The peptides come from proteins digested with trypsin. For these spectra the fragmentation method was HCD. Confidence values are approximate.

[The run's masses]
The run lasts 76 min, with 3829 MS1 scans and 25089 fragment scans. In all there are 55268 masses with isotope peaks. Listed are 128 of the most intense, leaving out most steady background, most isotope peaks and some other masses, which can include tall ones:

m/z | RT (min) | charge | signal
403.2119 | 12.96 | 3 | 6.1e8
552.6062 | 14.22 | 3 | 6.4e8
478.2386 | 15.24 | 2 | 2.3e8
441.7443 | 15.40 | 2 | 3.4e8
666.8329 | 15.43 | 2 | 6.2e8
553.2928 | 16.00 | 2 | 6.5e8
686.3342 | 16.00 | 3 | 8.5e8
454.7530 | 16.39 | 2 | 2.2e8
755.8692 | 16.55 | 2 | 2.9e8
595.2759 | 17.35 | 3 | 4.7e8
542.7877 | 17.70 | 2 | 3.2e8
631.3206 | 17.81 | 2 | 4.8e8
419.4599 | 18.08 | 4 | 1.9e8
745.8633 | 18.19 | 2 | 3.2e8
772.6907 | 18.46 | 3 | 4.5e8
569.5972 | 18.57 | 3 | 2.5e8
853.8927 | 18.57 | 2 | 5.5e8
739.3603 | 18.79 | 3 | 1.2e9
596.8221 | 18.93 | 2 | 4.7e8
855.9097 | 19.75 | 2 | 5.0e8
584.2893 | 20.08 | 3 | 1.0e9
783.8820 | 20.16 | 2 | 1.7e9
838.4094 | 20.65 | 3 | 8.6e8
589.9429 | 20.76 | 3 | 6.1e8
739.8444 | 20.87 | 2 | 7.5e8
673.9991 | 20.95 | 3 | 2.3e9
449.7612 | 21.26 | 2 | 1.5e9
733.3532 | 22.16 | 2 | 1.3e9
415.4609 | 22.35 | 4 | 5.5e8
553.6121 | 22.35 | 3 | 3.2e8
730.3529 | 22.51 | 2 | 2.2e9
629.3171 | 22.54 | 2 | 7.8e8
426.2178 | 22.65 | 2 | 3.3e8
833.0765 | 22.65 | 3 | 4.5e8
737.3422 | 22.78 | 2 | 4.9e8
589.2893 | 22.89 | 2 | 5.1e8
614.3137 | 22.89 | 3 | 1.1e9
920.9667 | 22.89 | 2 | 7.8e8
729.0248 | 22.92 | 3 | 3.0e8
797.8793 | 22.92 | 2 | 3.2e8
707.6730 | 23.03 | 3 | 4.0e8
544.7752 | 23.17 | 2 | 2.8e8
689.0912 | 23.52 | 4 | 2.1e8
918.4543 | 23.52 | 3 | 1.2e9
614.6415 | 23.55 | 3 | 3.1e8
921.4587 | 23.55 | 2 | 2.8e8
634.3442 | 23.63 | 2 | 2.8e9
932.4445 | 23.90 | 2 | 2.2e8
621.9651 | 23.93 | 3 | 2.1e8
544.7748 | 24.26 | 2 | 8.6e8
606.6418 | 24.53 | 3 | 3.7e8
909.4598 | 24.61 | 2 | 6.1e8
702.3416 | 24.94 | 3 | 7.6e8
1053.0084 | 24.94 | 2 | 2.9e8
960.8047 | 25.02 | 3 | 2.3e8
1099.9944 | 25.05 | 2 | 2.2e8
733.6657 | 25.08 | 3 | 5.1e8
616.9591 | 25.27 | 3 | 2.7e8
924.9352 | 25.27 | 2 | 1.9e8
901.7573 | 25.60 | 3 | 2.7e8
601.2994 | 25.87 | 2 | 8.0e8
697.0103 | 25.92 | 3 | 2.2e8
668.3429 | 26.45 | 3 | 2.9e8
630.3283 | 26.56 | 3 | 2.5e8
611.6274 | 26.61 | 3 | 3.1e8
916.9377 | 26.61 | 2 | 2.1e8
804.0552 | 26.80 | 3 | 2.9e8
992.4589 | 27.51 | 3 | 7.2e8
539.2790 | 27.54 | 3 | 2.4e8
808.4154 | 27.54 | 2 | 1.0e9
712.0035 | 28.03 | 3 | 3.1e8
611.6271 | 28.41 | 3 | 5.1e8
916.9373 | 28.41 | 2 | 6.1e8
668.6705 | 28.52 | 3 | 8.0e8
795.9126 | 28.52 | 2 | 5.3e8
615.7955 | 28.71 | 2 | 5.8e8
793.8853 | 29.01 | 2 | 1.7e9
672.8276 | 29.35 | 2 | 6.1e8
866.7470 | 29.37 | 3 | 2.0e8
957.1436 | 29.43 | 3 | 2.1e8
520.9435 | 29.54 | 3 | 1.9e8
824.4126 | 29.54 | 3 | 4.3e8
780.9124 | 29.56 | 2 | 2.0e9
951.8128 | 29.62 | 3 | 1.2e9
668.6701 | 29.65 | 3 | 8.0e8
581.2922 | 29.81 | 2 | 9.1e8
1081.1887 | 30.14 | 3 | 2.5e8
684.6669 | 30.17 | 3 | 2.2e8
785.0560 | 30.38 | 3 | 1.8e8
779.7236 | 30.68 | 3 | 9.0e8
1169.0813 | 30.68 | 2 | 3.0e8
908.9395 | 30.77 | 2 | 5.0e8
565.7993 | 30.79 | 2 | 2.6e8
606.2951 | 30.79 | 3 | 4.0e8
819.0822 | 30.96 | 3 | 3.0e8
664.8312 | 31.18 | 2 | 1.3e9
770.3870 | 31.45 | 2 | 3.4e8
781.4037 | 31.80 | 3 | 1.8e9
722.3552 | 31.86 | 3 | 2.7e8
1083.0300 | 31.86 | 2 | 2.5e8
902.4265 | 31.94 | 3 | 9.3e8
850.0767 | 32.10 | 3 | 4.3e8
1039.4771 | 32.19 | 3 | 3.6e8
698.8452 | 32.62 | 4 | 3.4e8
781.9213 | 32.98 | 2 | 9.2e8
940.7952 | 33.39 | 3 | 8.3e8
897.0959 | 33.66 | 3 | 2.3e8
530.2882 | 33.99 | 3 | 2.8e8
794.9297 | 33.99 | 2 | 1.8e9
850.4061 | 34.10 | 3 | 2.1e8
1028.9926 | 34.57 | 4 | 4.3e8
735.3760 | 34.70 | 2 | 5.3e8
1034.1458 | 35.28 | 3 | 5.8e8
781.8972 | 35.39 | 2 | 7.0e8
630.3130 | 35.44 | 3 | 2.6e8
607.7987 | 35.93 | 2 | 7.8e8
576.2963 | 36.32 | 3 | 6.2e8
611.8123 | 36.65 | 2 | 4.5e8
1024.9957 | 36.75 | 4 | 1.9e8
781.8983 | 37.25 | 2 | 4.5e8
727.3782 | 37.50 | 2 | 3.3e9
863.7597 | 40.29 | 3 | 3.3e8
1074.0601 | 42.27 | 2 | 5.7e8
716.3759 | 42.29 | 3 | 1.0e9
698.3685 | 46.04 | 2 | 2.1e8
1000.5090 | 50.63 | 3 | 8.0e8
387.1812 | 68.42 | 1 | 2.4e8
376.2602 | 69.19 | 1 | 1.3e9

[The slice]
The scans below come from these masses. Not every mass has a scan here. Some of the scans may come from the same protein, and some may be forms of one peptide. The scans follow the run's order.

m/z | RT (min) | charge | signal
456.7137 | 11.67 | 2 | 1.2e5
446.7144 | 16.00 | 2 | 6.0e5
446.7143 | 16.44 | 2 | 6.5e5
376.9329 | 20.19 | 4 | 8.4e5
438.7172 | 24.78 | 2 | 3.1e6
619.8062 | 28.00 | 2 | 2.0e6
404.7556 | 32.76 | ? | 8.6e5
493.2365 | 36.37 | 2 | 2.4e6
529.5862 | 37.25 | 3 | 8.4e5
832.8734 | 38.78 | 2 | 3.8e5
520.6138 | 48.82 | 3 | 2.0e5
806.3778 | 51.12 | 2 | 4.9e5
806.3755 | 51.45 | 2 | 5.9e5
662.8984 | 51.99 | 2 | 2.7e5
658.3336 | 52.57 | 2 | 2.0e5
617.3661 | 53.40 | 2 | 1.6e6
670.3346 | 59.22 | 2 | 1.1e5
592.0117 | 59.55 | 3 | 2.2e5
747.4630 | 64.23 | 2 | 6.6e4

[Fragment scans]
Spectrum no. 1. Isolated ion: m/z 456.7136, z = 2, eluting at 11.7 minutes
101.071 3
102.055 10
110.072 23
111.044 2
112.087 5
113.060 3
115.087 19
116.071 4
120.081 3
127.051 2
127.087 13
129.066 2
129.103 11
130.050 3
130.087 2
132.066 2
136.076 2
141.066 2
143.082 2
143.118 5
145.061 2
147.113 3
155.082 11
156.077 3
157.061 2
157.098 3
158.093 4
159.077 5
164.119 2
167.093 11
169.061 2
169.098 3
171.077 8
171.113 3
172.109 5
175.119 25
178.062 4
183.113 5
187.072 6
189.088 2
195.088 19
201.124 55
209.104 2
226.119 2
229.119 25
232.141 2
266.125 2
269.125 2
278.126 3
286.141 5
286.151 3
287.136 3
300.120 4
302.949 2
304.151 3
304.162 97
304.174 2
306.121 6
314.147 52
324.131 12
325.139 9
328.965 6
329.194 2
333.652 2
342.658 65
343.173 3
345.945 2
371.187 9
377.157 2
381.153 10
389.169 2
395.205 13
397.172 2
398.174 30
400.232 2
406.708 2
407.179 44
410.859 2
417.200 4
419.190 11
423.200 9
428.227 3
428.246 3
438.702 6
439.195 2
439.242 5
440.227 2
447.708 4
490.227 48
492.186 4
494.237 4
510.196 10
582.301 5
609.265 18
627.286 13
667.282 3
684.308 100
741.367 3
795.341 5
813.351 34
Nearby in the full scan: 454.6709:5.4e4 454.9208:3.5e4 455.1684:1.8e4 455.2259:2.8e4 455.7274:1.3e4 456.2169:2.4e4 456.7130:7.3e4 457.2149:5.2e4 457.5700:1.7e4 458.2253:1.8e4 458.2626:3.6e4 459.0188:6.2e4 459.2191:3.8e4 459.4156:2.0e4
Interpreted peaks: 175.119 -> y1+ | 304.162 -> y2+ | 419.190 -> y3+ | 490.227 -> y4+ | 627.286 -> y5+ | 314.147 -> y5++ | 684.308 -> y6+ | 342.658 -> y6++ | 813.351 -> y7+ | 407.179 -> y7++ | 229.119 -> b2+ | 286.141 -> b3+ | 423.200 -> b4+ | 494.237 -> b5+ | 609.265 -> b6+ | 158.093 -> y1-NH3+ | 286.151 -> y2-H2O+ | 287.136 -> y2-NH3+ | 667.282 -> y6-NH3+ | 333.652 -> y6-H2O++ | 795.341 -> y7-H2O+ | 398.174 -> y7-H2O++ | 201.124 -> a2+ | 395.205 -> a4+ | 447.708 -> parent-H2O++ | 159.077 -> internal EG-CO | 167.093 -> internal GH-CO | 169.061 -> internal EG-H2O | 187.072 -> internal EG | 195.088 -> internal GH | 209.104 -> internal HA | 266.125 -> internal GHA | 306.121 -> internal EGH-H2O | 324.131 -> internal EGH | 381.153 -> internal GHAD | 102.055 -> imm E | 110.072 -> imm H | 112.087 -> imm R-NH3
Ranking:
- VEGHADER | high

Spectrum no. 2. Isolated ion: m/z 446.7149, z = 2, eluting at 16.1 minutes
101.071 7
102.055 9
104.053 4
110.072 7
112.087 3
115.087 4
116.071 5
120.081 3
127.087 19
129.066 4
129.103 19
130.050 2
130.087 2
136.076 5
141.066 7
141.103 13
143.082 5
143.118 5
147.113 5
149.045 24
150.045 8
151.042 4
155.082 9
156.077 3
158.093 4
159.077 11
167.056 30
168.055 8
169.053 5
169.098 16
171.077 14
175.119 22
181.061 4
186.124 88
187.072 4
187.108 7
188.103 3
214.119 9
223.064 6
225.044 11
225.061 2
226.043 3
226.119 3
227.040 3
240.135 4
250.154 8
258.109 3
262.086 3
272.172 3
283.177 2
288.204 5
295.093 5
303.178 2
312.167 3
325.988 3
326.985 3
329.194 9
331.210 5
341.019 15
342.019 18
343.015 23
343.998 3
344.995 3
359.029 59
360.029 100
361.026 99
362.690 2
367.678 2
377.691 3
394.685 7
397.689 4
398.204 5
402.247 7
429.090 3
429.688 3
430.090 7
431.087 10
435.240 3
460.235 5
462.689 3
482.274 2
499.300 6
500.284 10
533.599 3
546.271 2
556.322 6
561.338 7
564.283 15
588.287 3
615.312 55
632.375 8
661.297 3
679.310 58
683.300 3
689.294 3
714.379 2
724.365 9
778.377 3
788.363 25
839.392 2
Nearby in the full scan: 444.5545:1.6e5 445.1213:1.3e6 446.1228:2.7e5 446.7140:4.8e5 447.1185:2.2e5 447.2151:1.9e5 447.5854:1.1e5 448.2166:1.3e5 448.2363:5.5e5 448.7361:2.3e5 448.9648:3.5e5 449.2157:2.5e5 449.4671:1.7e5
Interpreted peaks: 175.119 -> y1+ | 288.204 -> y2+ | 435.240 -> y3+ | 564.283 -> y4+ | 679.310 -> y5+ | 778.377 -> y6+ | 214.119 -> b2+ | 158.093 -> y1-NH3+ | 500.284 -> y4-CH4SO+ | 546.271 -> y4-H2O+ | 615.312 -> y5-CH4SO+ | 661.297 -> y5-H2O+ | 714.379 -> y6-CH4SO+ | 186.124 -> a2+ | 102.055 -> imm E | 104.053 -> imm M | 112.087 -> imm R-NH3
Ranking:
- NVDEM(+15.99)LR | high

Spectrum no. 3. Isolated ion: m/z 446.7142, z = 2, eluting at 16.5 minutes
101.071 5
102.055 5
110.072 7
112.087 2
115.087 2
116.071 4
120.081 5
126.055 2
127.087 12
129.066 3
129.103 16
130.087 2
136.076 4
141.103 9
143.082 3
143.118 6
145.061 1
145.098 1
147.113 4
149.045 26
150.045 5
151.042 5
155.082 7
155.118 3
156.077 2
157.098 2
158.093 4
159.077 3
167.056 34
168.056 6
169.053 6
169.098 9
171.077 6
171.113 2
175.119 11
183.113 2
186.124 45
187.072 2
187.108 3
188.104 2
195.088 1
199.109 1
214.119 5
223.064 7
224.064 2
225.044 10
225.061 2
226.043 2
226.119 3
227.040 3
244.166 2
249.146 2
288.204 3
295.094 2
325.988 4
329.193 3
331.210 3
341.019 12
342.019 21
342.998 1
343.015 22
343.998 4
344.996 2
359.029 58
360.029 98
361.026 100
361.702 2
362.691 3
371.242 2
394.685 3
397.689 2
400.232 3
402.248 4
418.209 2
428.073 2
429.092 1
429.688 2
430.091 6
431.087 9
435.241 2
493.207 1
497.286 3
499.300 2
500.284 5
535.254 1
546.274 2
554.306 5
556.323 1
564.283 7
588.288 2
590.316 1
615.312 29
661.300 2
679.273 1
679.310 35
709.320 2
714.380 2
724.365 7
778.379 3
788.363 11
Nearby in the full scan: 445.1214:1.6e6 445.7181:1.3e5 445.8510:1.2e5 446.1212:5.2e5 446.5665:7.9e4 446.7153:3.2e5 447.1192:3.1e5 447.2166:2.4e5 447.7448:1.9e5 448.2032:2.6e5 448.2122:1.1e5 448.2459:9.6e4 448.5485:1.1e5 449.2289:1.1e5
The same precursor as scan 2 and at about the same time. Recurring here: scan 2's b2+, y1+, y2+, y3+, y4+, y5+ and y6+.
Interpreted peaks: 175.119 -> y1+ | 288.204 -> y2+ | 435.241 -> y3+ | 564.283 -> y4+ | 679.310 -> y5+ | 778.379 -> y6+ | 214.119 -> b2+ | 158.093 -> y1-NH3+ | 371.242 -> y3-CH4SO+ | 418.209 -> y3-NH3+ | 500.284 -> y4-CH4SO+ | 546.274 -> y4-H2O+ | 615.312 -> y5-CH4SO+ | 661.300 -> y5-H2O+ | 714.380 -> y6-CH4SO+ | 186.124 -> a2+ | 102.055 -> imm E | 112.087 -> imm R-NH3
Ranking:
- NVDEM(+15.99)LR | fairly high

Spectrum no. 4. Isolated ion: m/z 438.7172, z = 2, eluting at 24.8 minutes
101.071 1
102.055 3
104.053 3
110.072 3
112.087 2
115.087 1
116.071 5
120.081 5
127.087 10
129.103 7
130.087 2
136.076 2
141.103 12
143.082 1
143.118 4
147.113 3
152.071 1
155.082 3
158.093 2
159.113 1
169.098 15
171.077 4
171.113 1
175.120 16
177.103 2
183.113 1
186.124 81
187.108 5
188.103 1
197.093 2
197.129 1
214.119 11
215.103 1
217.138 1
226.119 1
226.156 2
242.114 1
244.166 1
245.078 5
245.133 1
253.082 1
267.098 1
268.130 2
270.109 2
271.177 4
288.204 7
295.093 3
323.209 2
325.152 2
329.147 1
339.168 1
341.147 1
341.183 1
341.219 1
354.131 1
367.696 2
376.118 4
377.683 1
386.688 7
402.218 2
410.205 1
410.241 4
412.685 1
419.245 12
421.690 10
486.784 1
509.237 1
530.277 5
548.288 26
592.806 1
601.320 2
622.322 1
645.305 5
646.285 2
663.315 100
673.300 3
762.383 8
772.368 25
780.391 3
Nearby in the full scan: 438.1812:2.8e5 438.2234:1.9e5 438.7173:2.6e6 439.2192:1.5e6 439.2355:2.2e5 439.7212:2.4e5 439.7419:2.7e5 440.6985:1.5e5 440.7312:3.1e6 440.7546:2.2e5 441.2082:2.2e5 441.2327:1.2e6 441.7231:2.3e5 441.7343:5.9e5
Compared with scan 3, the neutral mass is about 15.99 Da lighter. Shared peaks include scan 3's b2+, y1+ and y2+. Moved by the same mass: scan 3's y3+ to 419.245, y4+ to 548.288, y5+ to 663.315, y6+ to 762.383.
Interpreted peaks: 175.120 -> y1+ | 288.204 -> y2+ | 419.245 -> y3+ | 548.288 -> y4+ | 663.315 -> y5+ | 762.383 -> y6+ | 214.119 -> b2+ | 329.147 -> b3+ | 158.093 -> y1-NH3+ | 271.177 -> y2-NH3+ | 402.218 -> y3-NH3+ | 530.277 -> y4-H2O+ | 645.305 -> y5-H2O+ | 646.285 -> y5-NH3+ | 197.093 -> b2-NH3+ | 186.124 -> a2+ | 187.108 -> internal VD-CO | 215.103 -> internal VD | 217.138 -> internal ML-CO | 245.078 -> internal DE | 245.133 -> internal ML | 376.118 -> internal DEM | 102.055 -> imm E | 104.053 -> imm M | 112.087 -> imm R-NH3
Ranking:
- NVDEMLR | high

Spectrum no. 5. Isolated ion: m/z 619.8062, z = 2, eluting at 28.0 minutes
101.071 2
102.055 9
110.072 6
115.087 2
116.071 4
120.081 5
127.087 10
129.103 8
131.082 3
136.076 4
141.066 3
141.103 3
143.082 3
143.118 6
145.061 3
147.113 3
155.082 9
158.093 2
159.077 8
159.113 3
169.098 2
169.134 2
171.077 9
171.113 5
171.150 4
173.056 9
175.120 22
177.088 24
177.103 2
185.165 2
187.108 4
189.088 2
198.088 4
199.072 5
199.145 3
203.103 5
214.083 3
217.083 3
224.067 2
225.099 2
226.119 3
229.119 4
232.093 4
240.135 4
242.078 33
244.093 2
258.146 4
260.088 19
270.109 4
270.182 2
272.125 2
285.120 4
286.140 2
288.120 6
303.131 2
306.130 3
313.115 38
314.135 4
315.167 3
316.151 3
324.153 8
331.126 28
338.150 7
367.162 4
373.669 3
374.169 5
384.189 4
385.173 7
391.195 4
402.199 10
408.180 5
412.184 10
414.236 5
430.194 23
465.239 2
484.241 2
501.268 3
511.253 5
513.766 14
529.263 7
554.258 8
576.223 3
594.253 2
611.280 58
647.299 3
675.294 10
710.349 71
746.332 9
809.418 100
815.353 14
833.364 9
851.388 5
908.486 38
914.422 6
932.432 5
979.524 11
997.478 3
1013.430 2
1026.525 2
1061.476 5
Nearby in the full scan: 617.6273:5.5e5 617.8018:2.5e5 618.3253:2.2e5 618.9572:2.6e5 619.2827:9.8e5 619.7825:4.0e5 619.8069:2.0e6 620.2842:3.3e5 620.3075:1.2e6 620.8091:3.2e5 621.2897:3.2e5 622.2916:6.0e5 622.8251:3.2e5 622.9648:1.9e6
Interpreted peaks: 175.120 -> y1+ | 391.195 -> y3+ | 554.258 -> y4+ | 611.280 -> y5+ | 710.349 -> y6+ | 809.418 -> y7+ | 908.486 -> y8+ | 979.524 -> y9+ | 173.056 -> b2+ | 260.088 -> b3+ | 331.126 -> b4+ | 430.194 -> b5+ | 529.263 -> b6+ | 158.093 -> y1-NH3+ | 374.169 -> y3-NH3+ | 594.253 -> y5-NH3+ | 242.078 -> b3-H2O+ | 313.115 -> b4-H2O+ | 412.184 -> b5-H2O+ | 511.253 -> b6-H2O+ | 145.061 -> a2+ | 232.093 -> a3+ | 303.131 -> a4+ | 402.199 -> a5+ | 501.268 -> a6+ | 131.082 -> internal SA-CO | 141.066 -> internal SA-H2O | 143.118 -> internal AV-CO | 159.077 -> internal SA | 171.113 -> internal AV | 171.150 -> internal VV-CO | 189.088 -> internal TD-CO | 199.072 -> internal TD-H2O | 199.145 -> internal VV | 217.083 -> internal TD | 240.135 -> internal SAV-H2O | 258.146 -> internal SAV | 270.182 -> internal AVV | 315.167 -> internal GSAV | 136.076 -> imm Y
Ranking:
- DGSAVVVGYTDR | high

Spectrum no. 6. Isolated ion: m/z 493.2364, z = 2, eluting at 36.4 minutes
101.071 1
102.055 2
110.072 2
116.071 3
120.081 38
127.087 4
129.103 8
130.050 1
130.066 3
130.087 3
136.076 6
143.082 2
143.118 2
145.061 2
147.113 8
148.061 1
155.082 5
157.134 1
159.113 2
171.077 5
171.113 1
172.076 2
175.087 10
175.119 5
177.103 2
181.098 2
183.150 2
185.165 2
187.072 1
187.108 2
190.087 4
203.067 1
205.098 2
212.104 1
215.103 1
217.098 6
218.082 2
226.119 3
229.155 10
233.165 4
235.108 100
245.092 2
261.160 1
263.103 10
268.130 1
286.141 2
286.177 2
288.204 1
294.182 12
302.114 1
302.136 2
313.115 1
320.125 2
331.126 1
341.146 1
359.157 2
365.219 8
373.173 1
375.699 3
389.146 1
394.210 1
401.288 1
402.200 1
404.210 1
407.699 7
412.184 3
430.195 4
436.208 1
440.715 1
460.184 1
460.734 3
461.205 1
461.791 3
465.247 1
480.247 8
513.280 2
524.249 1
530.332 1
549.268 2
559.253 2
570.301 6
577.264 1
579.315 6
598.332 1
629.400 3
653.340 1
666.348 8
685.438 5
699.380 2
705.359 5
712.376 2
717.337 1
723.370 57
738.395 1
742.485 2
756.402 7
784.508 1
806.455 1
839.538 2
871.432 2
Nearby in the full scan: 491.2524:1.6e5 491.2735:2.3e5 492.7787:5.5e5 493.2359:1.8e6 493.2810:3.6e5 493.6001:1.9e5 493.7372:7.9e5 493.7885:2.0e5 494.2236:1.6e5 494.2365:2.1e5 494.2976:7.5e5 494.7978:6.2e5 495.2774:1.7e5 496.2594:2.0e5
Interpreted peaks: 147.113 -> y1+ | 294.182 -> y2+ | 365.219 -> y3+ | 480.247 -> y4+ | 579.315 -> y5+ | 666.348 -> y6+ | 723.370 -> y7+ | 263.103 -> b2+ | 320.125 -> b3+ | 129.103 -> y1-H2O+ | 130.087 -> y1-NH3+ | 705.359 -> y7-H2O+ | 245.092 -> b2-H2O+ | 302.114 -> b3-H2O+ | 389.146 -> b4-H2O+ | 235.108 -> a2+ | 145.061 -> internal GS | 159.113 -> internal SV-CO | 177.103 -> internal FG-CO | 187.072 -> internal DA | 187.108 -> internal SV | 205.098 -> internal FG | 215.103 -> internal VD | 286.141 -> internal VDA | 302.136 -> internal SVD | 359.157 -> internal GSVD | 373.173 -> internal SVDA | 120.081 -> imm F
Ranking:
- DFGSVDAFK | high

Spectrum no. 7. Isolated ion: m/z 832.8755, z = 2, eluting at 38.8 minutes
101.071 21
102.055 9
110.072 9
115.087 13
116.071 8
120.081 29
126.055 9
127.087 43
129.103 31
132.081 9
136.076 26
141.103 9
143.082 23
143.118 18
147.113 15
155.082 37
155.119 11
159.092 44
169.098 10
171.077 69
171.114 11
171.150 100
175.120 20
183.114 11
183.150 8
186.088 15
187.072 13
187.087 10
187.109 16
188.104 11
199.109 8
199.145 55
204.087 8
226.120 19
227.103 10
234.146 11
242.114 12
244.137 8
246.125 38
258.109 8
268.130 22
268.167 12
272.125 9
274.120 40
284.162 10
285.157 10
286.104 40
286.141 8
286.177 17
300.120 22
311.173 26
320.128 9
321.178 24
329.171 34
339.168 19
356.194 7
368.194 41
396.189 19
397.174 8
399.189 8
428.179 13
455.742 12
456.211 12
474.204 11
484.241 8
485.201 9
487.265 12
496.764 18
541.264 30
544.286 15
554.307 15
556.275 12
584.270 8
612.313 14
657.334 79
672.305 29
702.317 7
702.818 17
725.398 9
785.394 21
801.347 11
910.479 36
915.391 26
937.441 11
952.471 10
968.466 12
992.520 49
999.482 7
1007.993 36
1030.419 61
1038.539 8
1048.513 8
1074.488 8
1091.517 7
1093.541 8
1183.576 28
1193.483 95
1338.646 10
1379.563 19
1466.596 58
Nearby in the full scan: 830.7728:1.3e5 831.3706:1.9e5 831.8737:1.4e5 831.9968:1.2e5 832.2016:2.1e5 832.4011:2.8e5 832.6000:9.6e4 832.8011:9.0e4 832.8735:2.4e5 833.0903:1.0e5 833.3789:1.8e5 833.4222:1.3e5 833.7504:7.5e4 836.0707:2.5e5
Interpreted peaks: 147.113 -> y1+ | 234.146 -> y2+ | 321.178 -> y3+ | 484.241 -> y4+ | 541.264 -> y5+ | 672.305 -> y6+ | 801.347 -> y7+ | 915.391 -> y8+ | 1030.419 -> y9+ | 1193.483 -> y10+ | 1379.563 -> y11+ | 1466.596 -> y12+ | 199.145 -> b2+ | 286.177 -> b3+ | 129.103 -> y1-H2O+ | 268.167 -> b3-H2O+ | 171.150 -> a2+ | 102.055 -> imm E | 136.076 -> imm Y | 159.092 -> imm W
Ranking:
- VVSWYDNEMGYSSK | high

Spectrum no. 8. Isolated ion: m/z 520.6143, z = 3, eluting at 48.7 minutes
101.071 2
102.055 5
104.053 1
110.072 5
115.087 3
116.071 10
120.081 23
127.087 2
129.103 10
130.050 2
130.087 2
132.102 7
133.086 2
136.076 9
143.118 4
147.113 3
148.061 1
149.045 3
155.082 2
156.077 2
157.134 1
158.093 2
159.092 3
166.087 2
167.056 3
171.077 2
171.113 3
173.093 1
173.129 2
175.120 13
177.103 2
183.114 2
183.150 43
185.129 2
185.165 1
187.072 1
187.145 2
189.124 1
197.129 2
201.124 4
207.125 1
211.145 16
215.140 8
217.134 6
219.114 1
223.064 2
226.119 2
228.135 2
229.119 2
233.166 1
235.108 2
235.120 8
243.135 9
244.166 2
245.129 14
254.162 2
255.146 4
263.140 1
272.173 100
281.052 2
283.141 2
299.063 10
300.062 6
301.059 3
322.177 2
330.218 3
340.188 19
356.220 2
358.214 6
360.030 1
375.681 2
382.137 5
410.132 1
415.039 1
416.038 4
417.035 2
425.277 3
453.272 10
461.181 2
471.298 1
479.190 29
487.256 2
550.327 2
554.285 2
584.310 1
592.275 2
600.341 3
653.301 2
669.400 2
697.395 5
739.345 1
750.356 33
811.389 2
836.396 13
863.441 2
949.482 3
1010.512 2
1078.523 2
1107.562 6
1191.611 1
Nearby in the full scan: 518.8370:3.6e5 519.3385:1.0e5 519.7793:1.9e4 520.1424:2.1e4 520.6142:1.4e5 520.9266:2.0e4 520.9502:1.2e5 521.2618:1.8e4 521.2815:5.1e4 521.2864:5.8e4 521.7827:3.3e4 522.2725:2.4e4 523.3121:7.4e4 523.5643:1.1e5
Interpreted peaks: 175.120 -> y1+ | 272.173 -> y2+ | 653.301 -> y5+ | 750.356 -> y6+ | 375.681 -> y6++ | 863.441 -> y7+ | 1010.512 -> y8+ | 1107.562 -> y9+ | 554.285 -> y9++ | 211.145 -> b2+ | 340.188 -> b3+ | 453.272 -> b4+ | 550.327 -> b5+ | 697.395 -> b6+ | 158.093 -> y1-NH3+ | 254.162 -> y2-H2O+ | 255.146 -> y2-NH3+ | 322.177 -> b3-H2O+ | 183.150 -> a2+ | 425.277 -> a4+ | 669.400 -> a6+ | 207.125 -> internal PH-CO | 215.140 -> internal IE-CO | 217.134 -> internal PF-CO | 235.120 -> internal PH | 243.135 -> internal IE | 245.129 -> internal PF | 356.220 -> internal IEL | 358.214 -> internal LPF | 382.137 -> internal HED | 471.298 -> internal LPFI | 479.190 -> internal PHED | 487.256 -> internal ELPF | 102.055 -> imm E | 110.072 -> imm H | 120.081 -> imm F
Ranking:
- PIELPFIPHEDPR | high

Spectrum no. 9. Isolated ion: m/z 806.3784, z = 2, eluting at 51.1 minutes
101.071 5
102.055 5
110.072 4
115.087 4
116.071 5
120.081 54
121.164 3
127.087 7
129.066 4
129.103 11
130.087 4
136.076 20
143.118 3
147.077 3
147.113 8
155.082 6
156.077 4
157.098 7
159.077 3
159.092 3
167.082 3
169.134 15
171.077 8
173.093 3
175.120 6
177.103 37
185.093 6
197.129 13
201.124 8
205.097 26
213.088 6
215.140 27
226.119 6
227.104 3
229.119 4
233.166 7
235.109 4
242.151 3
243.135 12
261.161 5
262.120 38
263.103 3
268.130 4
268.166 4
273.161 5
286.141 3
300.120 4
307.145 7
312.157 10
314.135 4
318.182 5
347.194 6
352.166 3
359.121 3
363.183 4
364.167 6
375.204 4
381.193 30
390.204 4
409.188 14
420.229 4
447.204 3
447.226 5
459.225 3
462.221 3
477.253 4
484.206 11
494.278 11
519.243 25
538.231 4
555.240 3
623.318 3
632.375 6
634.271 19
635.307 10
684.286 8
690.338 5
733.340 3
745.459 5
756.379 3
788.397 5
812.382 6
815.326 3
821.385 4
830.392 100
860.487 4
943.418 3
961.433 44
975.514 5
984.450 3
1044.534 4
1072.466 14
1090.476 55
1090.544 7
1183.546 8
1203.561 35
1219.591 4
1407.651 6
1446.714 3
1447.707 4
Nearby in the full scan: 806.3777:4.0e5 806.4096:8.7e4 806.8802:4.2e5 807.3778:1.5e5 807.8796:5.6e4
Interpreted peaks: 147.113 -> y1+ | 347.194 -> y3+ | 462.221 -> y4+ | 519.243 -> y5+ | 634.271 -> y6+ | 733.340 -> y7+ | 830.392 -> y8+ | 961.433 -> y9+ | 1090.476 -> y10+ | 1203.561 -> y11+ | 1407.651 -> y13+ | 205.097 -> b2+ | 262.120 -> b3+ | 409.188 -> b4+ | 129.103 -> y1-H2O+ | 130.087 -> y1-NH3+ | 812.382 -> y8-H2O+ | 943.418 -> y9-H2O+ | 1072.466 -> y10-H2O+ | 177.103 -> a2+ | 381.193 -> a4+ | 169.134 -> internal PV-CO | 197.129 -> internal PV | 215.140 -> internal IE-CO | 233.166 -> internal FI-CO | 243.135 -> internal IE | 261.161 -> internal FI | 312.157 -> internal PVN(+0.98) | 318.182 -> internal GFI | 352.166 -> internal FGF | 359.121 -> internal N(+0.98)GDA | 390.204 -> internal FIE | 447.226 -> internal GFIE | 484.206 -> internal PVN(+0.98)GD | 555.240 -> internal PVN(+0.98)GDA | 102.055 -> imm E | 120.081 -> imm F
Ranking:
- GFGFIEMPVN(+0.98)GDAEK | high

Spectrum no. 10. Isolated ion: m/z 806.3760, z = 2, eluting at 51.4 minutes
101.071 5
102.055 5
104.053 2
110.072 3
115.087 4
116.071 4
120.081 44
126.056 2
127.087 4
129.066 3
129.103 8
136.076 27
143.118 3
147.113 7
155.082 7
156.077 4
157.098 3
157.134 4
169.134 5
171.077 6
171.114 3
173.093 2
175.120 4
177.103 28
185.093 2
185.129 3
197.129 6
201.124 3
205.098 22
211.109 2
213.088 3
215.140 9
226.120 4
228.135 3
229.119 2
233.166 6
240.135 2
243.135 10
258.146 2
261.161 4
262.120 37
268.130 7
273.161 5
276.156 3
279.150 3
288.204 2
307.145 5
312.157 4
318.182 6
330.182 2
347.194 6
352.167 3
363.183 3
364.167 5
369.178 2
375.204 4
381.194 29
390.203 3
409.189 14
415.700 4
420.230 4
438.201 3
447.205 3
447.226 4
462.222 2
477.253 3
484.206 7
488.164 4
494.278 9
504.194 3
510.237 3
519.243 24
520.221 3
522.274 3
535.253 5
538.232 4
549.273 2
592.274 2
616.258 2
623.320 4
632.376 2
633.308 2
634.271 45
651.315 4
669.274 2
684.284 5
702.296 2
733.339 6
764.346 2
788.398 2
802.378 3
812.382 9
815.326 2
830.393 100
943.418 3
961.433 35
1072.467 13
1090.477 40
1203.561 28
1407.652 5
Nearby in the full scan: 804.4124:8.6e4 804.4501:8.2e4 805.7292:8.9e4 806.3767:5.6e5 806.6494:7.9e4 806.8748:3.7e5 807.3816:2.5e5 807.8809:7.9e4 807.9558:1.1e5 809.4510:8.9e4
Same precursor as scan 9 and at about the same time. The peaks in common include that scan's y5+, y6+, y7+, y8+, y9+, y10+, y11+ and y13+.
Interpreted peaks: 147.113 -> y1+ | 276.156 -> y2+ | 347.194 -> y3+ | 462.222 -> y4+ | 519.243 -> y5+ | 634.271 -> y6+ | 733.339 -> y7+ | 830.393 -> y8+ | 415.700 -> y8++ | 961.433 -> y9+ | 1090.477 -> y10+ | 1203.561 -> y11+ | 1407.652 -> y13+ | 205.098 -> b2+ | 262.120 -> b3+ | 409.189 -> b4+ | 522.274 -> b5+ | 651.315 -> b6+ | 129.103 -> y1-H2O+ | 258.146 -> y2-H2O+ | 616.258 -> y6-H2O+ | 812.382 -> y8-H2O+ | 943.418 -> y9-H2O+ | 1072.467 -> y10-H2O+ | 633.308 -> b6-H2O+ | 764.346 -> b7-H2O+ | 177.103 -> a2+ | 381.194 -> a4+ | 494.278 -> a5+ | 623.320 -> a6+ | 169.134 -> internal PV-CO | 197.129 -> internal PV | 215.140 -> internal IE-CO | 233.166 -> internal FI-CO | 243.135 -> internal IE | 261.161 -> internal FI | 312.157 -> internal PVN(+0.98) | 318.182 -> internal GFI | 352.167 -> internal FGF | 369.178 -> internal PVN(+0.98)G | 390.203 -> internal FIE | 447.226 -> internal GFIE | 484.206 -> internal PVN(+0.98)GD | 102.055 -> imm E | 104.053 -> imm M | 120.081 -> imm F
Ranking:
- GFGFIEMPVN(+0.98)GDAEK | high

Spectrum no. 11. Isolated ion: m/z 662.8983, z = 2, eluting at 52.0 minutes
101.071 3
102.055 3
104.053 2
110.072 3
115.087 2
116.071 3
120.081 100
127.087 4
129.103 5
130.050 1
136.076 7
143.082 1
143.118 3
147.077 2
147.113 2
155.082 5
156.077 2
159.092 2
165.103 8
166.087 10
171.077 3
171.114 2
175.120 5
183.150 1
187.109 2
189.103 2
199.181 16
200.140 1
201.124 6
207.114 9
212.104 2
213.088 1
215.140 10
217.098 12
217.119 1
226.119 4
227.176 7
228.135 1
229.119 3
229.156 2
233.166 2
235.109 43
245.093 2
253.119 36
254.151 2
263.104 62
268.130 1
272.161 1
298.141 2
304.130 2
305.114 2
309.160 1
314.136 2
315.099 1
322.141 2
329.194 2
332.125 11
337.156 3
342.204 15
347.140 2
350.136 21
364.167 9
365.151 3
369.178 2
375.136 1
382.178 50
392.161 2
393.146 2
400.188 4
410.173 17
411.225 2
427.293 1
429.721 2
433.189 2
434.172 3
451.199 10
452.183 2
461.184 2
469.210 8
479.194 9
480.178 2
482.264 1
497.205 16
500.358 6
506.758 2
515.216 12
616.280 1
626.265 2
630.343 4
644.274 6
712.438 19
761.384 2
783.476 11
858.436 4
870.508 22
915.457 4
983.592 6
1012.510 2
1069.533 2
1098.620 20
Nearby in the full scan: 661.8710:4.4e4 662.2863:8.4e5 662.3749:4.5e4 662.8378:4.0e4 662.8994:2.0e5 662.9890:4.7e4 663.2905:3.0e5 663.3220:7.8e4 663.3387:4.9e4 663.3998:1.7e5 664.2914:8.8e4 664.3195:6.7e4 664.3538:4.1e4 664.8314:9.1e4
Interpreted peaks: -
Ranking: not identified

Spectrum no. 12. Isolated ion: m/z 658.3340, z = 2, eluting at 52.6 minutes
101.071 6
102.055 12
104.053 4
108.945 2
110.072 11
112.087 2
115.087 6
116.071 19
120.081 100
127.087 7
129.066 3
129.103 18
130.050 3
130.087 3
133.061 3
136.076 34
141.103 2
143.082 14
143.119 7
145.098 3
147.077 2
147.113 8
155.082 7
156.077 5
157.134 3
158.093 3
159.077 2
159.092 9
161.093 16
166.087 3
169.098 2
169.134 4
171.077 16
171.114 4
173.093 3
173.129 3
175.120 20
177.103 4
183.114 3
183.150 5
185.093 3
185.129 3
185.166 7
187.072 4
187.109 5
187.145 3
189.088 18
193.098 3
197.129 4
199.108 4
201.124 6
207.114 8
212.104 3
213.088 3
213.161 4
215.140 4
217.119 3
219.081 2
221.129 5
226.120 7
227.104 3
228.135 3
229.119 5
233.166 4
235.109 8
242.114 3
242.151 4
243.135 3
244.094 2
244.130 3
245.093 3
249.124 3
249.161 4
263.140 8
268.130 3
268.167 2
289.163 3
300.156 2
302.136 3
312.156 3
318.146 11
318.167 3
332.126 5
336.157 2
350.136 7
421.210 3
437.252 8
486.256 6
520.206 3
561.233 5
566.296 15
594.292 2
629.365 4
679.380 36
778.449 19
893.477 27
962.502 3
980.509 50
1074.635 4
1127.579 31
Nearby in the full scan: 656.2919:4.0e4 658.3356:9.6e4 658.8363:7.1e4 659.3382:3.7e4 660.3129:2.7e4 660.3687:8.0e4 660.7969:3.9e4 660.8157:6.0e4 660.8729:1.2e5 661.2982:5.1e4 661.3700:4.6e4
Interpreted peaks: 175.120 -> y1+ | 437.252 -> y3+ | 566.296 -> y4+ | 679.380 -> y5+ | 778.449 -> y6+ | 893.477 -> y7+ | 980.509 -> y8+ | 1127.579 -> y9+ | 189.088 -> b2+ | 336.157 -> b3+ | 158.093 -> y1-NH3+ | 962.502 -> y8-H2O+ | 171.077 -> b2-H2O+ | 318.146 -> b3-H2O+ | 520.206 -> b5-H2O+ | 161.093 -> a2+ | 185.166 -> internal VL-CO | 207.114 -> internal FS-CO | 213.161 -> internal VL | 215.140 -> internal LE-CO | 221.129 -> internal TF-CO | 235.109 -> internal FS | 243.135 -> internal LE | 249.124 -> internal TF | 263.140 -> internal YV | 302.136 -> internal SDV | 332.126 -> internal FSD-H2O | 350.136 -> internal FSD | 102.055 -> imm E | 112.087 -> imm R-NH3 | 120.081 -> imm F | 136.076 -> imm Y
Ranking:
- STFSDVLEYVR | high

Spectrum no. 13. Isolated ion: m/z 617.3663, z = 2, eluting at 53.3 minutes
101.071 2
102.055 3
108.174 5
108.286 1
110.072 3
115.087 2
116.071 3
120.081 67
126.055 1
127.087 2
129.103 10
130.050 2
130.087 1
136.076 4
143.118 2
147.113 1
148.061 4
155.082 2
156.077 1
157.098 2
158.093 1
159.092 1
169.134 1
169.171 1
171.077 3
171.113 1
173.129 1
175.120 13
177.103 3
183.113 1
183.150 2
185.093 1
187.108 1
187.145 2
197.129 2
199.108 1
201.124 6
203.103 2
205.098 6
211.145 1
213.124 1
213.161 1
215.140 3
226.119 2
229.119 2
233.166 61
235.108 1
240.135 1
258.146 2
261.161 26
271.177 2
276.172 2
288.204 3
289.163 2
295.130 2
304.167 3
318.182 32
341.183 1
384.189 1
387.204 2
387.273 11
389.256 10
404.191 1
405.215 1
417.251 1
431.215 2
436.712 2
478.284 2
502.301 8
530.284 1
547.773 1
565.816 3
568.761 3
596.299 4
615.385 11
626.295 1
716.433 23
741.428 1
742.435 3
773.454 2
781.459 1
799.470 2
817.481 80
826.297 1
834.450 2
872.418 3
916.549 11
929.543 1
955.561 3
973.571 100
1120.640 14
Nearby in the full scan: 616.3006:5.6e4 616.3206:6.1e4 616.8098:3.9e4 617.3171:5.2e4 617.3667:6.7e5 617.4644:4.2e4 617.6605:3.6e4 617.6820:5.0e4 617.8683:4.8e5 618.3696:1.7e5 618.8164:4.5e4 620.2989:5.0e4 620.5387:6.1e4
Interpreted peaks: 175.120 -> y1+ | 288.204 -> y2+ | 387.273 -> y3+ | 502.301 -> y4+ | 615.385 -> y5+ | 716.433 -> y6+ | 817.481 -> y7+ | 916.549 -> y8+ | 973.571 -> y9+ | 1120.640 -> y10+ | 261.161 -> b2+ | 318.182 -> b3+ | 417.251 -> b4+ | 158.093 -> y1-NH3+ | 271.177 -> y2-NH3+ | 799.470 -> y7-H2O+ | 955.561 -> y9-H2O+ | 478.284 -> y9-H2O++ | 233.166 -> a2+ | 389.256 -> a4+ | 129.103 -> internal GV-CO | 157.098 -> internal GV | 173.129 -> internal VT-CO | 177.103 -> internal FG-CO | 183.113 -> internal VT-H2O | 185.093 -> internal TT-H2O | 187.145 -> internal TL-CO | 197.129 -> internal TL-H2O | 201.124 -> internal VT | 203.103 -> internal TT | 205.098 -> internal FG | 213.161 -> internal VI | 215.140 -> internal TL | 229.119 -> internal LD | 240.135 -> internal GVT-H2O | 258.146 -> internal GVT | 304.167 -> internal FGV | 405.215 -> internal FGVT | 431.215 -> internal TTLD | 120.081 -> imm F
Ranking:
- LFGVTTLDVIR | high

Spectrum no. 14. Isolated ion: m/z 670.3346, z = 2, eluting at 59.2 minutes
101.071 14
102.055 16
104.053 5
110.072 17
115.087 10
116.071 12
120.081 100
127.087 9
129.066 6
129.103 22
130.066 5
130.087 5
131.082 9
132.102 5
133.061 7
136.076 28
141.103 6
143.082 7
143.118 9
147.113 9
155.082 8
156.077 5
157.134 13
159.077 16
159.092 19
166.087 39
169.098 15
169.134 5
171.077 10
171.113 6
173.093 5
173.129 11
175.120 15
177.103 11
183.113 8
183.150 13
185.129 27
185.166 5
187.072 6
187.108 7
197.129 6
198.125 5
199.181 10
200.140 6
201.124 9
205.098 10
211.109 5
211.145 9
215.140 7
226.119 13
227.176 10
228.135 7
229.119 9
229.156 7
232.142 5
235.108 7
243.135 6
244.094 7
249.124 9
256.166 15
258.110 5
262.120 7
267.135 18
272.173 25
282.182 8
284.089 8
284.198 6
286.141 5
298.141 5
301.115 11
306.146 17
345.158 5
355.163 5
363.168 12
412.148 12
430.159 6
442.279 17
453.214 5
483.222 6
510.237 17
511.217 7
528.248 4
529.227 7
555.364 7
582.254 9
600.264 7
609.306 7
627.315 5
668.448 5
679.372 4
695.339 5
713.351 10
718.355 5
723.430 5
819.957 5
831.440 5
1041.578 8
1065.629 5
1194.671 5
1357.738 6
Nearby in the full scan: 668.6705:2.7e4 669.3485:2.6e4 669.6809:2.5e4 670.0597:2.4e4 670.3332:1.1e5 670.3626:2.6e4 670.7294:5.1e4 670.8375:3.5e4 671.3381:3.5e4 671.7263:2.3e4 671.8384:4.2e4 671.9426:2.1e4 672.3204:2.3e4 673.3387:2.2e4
Interpreted peaks: 166.087 -> y1+ | 267.135 -> y2+ | 528.248 -> y5+ | 627.315 -> y6+ | 187.072 -> b2+ | 430.159 -> b4+ | 529.227 -> b5+ | 600.264 -> b6+ | 713.351 -> b7+ | 249.124 -> y2-H2O+ | 306.146 -> y3-H2O+ | 453.214 -> y4-H2O+ | 510.237 -> y5-H2O+ | 609.306 -> y6-H2O+ | 284.089 -> b3-H2O+ | 412.148 -> b4-H2O+ | 511.217 -> b5-H2O+ | 582.254 -> b6-H2O+ | 695.339 -> b7-H2O+ | 102.055 -> a1+ | 159.077 -> a2+ | 262.120 -> internal GFG | 284.198 -> internal VAL | 301.115 -> internal GDQ | 363.168 -> internal GFGT | 101.071 -> imm Q | 120.081 -> imm F
Ranking:
- EGDQVALVGFGTF | high

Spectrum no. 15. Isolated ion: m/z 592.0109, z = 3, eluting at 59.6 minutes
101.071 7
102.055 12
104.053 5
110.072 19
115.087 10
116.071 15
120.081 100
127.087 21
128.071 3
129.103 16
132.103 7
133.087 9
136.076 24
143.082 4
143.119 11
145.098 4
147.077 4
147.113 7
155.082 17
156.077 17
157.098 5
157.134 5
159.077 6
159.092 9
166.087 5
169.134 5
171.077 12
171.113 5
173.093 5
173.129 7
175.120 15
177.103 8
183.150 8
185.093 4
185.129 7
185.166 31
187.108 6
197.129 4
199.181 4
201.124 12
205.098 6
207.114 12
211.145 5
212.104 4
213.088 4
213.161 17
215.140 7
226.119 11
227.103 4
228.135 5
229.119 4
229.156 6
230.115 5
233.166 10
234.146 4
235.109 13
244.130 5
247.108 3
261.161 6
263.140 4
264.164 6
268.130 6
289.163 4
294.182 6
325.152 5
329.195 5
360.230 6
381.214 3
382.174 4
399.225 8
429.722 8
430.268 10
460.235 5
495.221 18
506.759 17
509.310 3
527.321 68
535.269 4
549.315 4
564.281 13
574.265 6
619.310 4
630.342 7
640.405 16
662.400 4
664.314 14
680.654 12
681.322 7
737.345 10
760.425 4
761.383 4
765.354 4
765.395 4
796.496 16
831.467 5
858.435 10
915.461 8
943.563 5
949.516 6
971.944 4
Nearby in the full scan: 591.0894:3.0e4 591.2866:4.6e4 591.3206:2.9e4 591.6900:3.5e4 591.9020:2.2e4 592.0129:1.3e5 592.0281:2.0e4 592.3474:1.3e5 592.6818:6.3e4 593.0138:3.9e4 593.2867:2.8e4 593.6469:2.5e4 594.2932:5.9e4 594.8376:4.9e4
Interpreted peaks: 147.113 -> y1+ | 234.146 -> y2+ | 430.268 -> y4+ | 527.321 -> y5+ | 264.164 -> y5++ | 640.405 -> y6+ | 796.496 -> y8+ | 943.563 -> y9+ | 213.161 -> b2+ | 360.230 -> b3+ | 760.425 -> b7+ | 831.467 -> b8+ | 129.103 -> y1-H2O+ | 509.310 -> y5-H2O+ | 185.166 -> a2+ | 294.182 -> internal PPV | 381.214 -> internal PPVS | 120.081 -> imm F
Ranking:
- VIFLTADAFGVLPPVSK | high

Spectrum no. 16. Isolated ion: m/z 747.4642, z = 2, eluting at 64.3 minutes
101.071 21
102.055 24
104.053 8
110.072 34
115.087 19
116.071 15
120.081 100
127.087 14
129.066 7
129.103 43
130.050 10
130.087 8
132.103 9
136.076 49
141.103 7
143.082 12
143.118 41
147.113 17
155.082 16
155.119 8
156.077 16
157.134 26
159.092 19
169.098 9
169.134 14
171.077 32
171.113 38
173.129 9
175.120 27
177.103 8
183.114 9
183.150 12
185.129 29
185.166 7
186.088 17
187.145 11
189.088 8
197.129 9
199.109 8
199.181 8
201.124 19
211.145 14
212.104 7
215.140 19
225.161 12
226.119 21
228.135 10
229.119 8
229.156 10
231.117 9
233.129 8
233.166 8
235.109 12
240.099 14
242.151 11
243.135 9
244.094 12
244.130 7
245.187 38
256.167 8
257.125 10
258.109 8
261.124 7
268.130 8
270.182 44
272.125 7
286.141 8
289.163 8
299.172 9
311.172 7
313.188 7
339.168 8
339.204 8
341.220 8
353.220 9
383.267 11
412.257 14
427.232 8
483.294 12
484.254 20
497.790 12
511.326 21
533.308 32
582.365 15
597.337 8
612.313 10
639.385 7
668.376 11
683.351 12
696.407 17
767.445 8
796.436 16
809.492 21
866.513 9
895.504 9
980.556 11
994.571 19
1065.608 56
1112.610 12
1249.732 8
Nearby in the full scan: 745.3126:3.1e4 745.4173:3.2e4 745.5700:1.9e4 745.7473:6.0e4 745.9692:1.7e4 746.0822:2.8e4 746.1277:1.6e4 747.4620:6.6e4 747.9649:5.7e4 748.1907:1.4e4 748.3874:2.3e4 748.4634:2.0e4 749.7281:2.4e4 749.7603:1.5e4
Interpreted peaks: 132.103 -> y1+ | 245.187 -> y2+ | 171.113 -> b2+ | 270.182 -> b3+ | 383.267 -> b4+ | 511.326 -> b6+ | 582.365 -> b7+ | 639.385 -> b8+ | 696.407 -> b9+ | 809.492 -> b10+ | 866.513 -> b11+ | 994.571 -> b12+ | 1065.608 -> b13+ | 1249.732 -> b15+ | 143.118 -> a2+ | 186.088 -> internal AGG | 228.135 -> internal GGI | 242.151 -> internal LGA | 256.167 -> internal ALA | 257.125 -> internal GQA | 299.172 -> internal IGQ | 313.188 -> internal QAL | 341.220 -> internal AVLG | 101.071 -> imm Q
Ranking:
- VAVLGAAGGIGQALALL | high

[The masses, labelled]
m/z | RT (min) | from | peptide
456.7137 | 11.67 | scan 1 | VEGHADER
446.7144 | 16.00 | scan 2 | NVDEM(+15.99)LR
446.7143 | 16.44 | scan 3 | NVDEM(+15.99)LR
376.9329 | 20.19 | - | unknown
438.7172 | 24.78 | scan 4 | NVDEMLR
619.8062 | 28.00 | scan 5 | DGSAVVVGYTDR
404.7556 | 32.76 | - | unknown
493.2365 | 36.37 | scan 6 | DFGSVDAFK
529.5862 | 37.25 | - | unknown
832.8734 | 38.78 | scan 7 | VVSWYDNEMGYSSK
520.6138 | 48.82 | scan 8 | PIELPFIPHEDPR
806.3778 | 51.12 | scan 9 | GFGFIEMPVN(+0.98)GDAEK
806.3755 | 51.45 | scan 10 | GFGFIEMPVN(+0.98)GDAEK
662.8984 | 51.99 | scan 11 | unknown
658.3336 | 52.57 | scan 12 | STFSDVLEYVR
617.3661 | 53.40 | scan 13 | LFGVTTLDVIR
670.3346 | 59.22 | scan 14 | EGDQVALVGFGTF
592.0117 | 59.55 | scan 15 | VIFLTADAFGVLPPVSK
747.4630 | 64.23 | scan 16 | VAVLGAAGGIGQALALL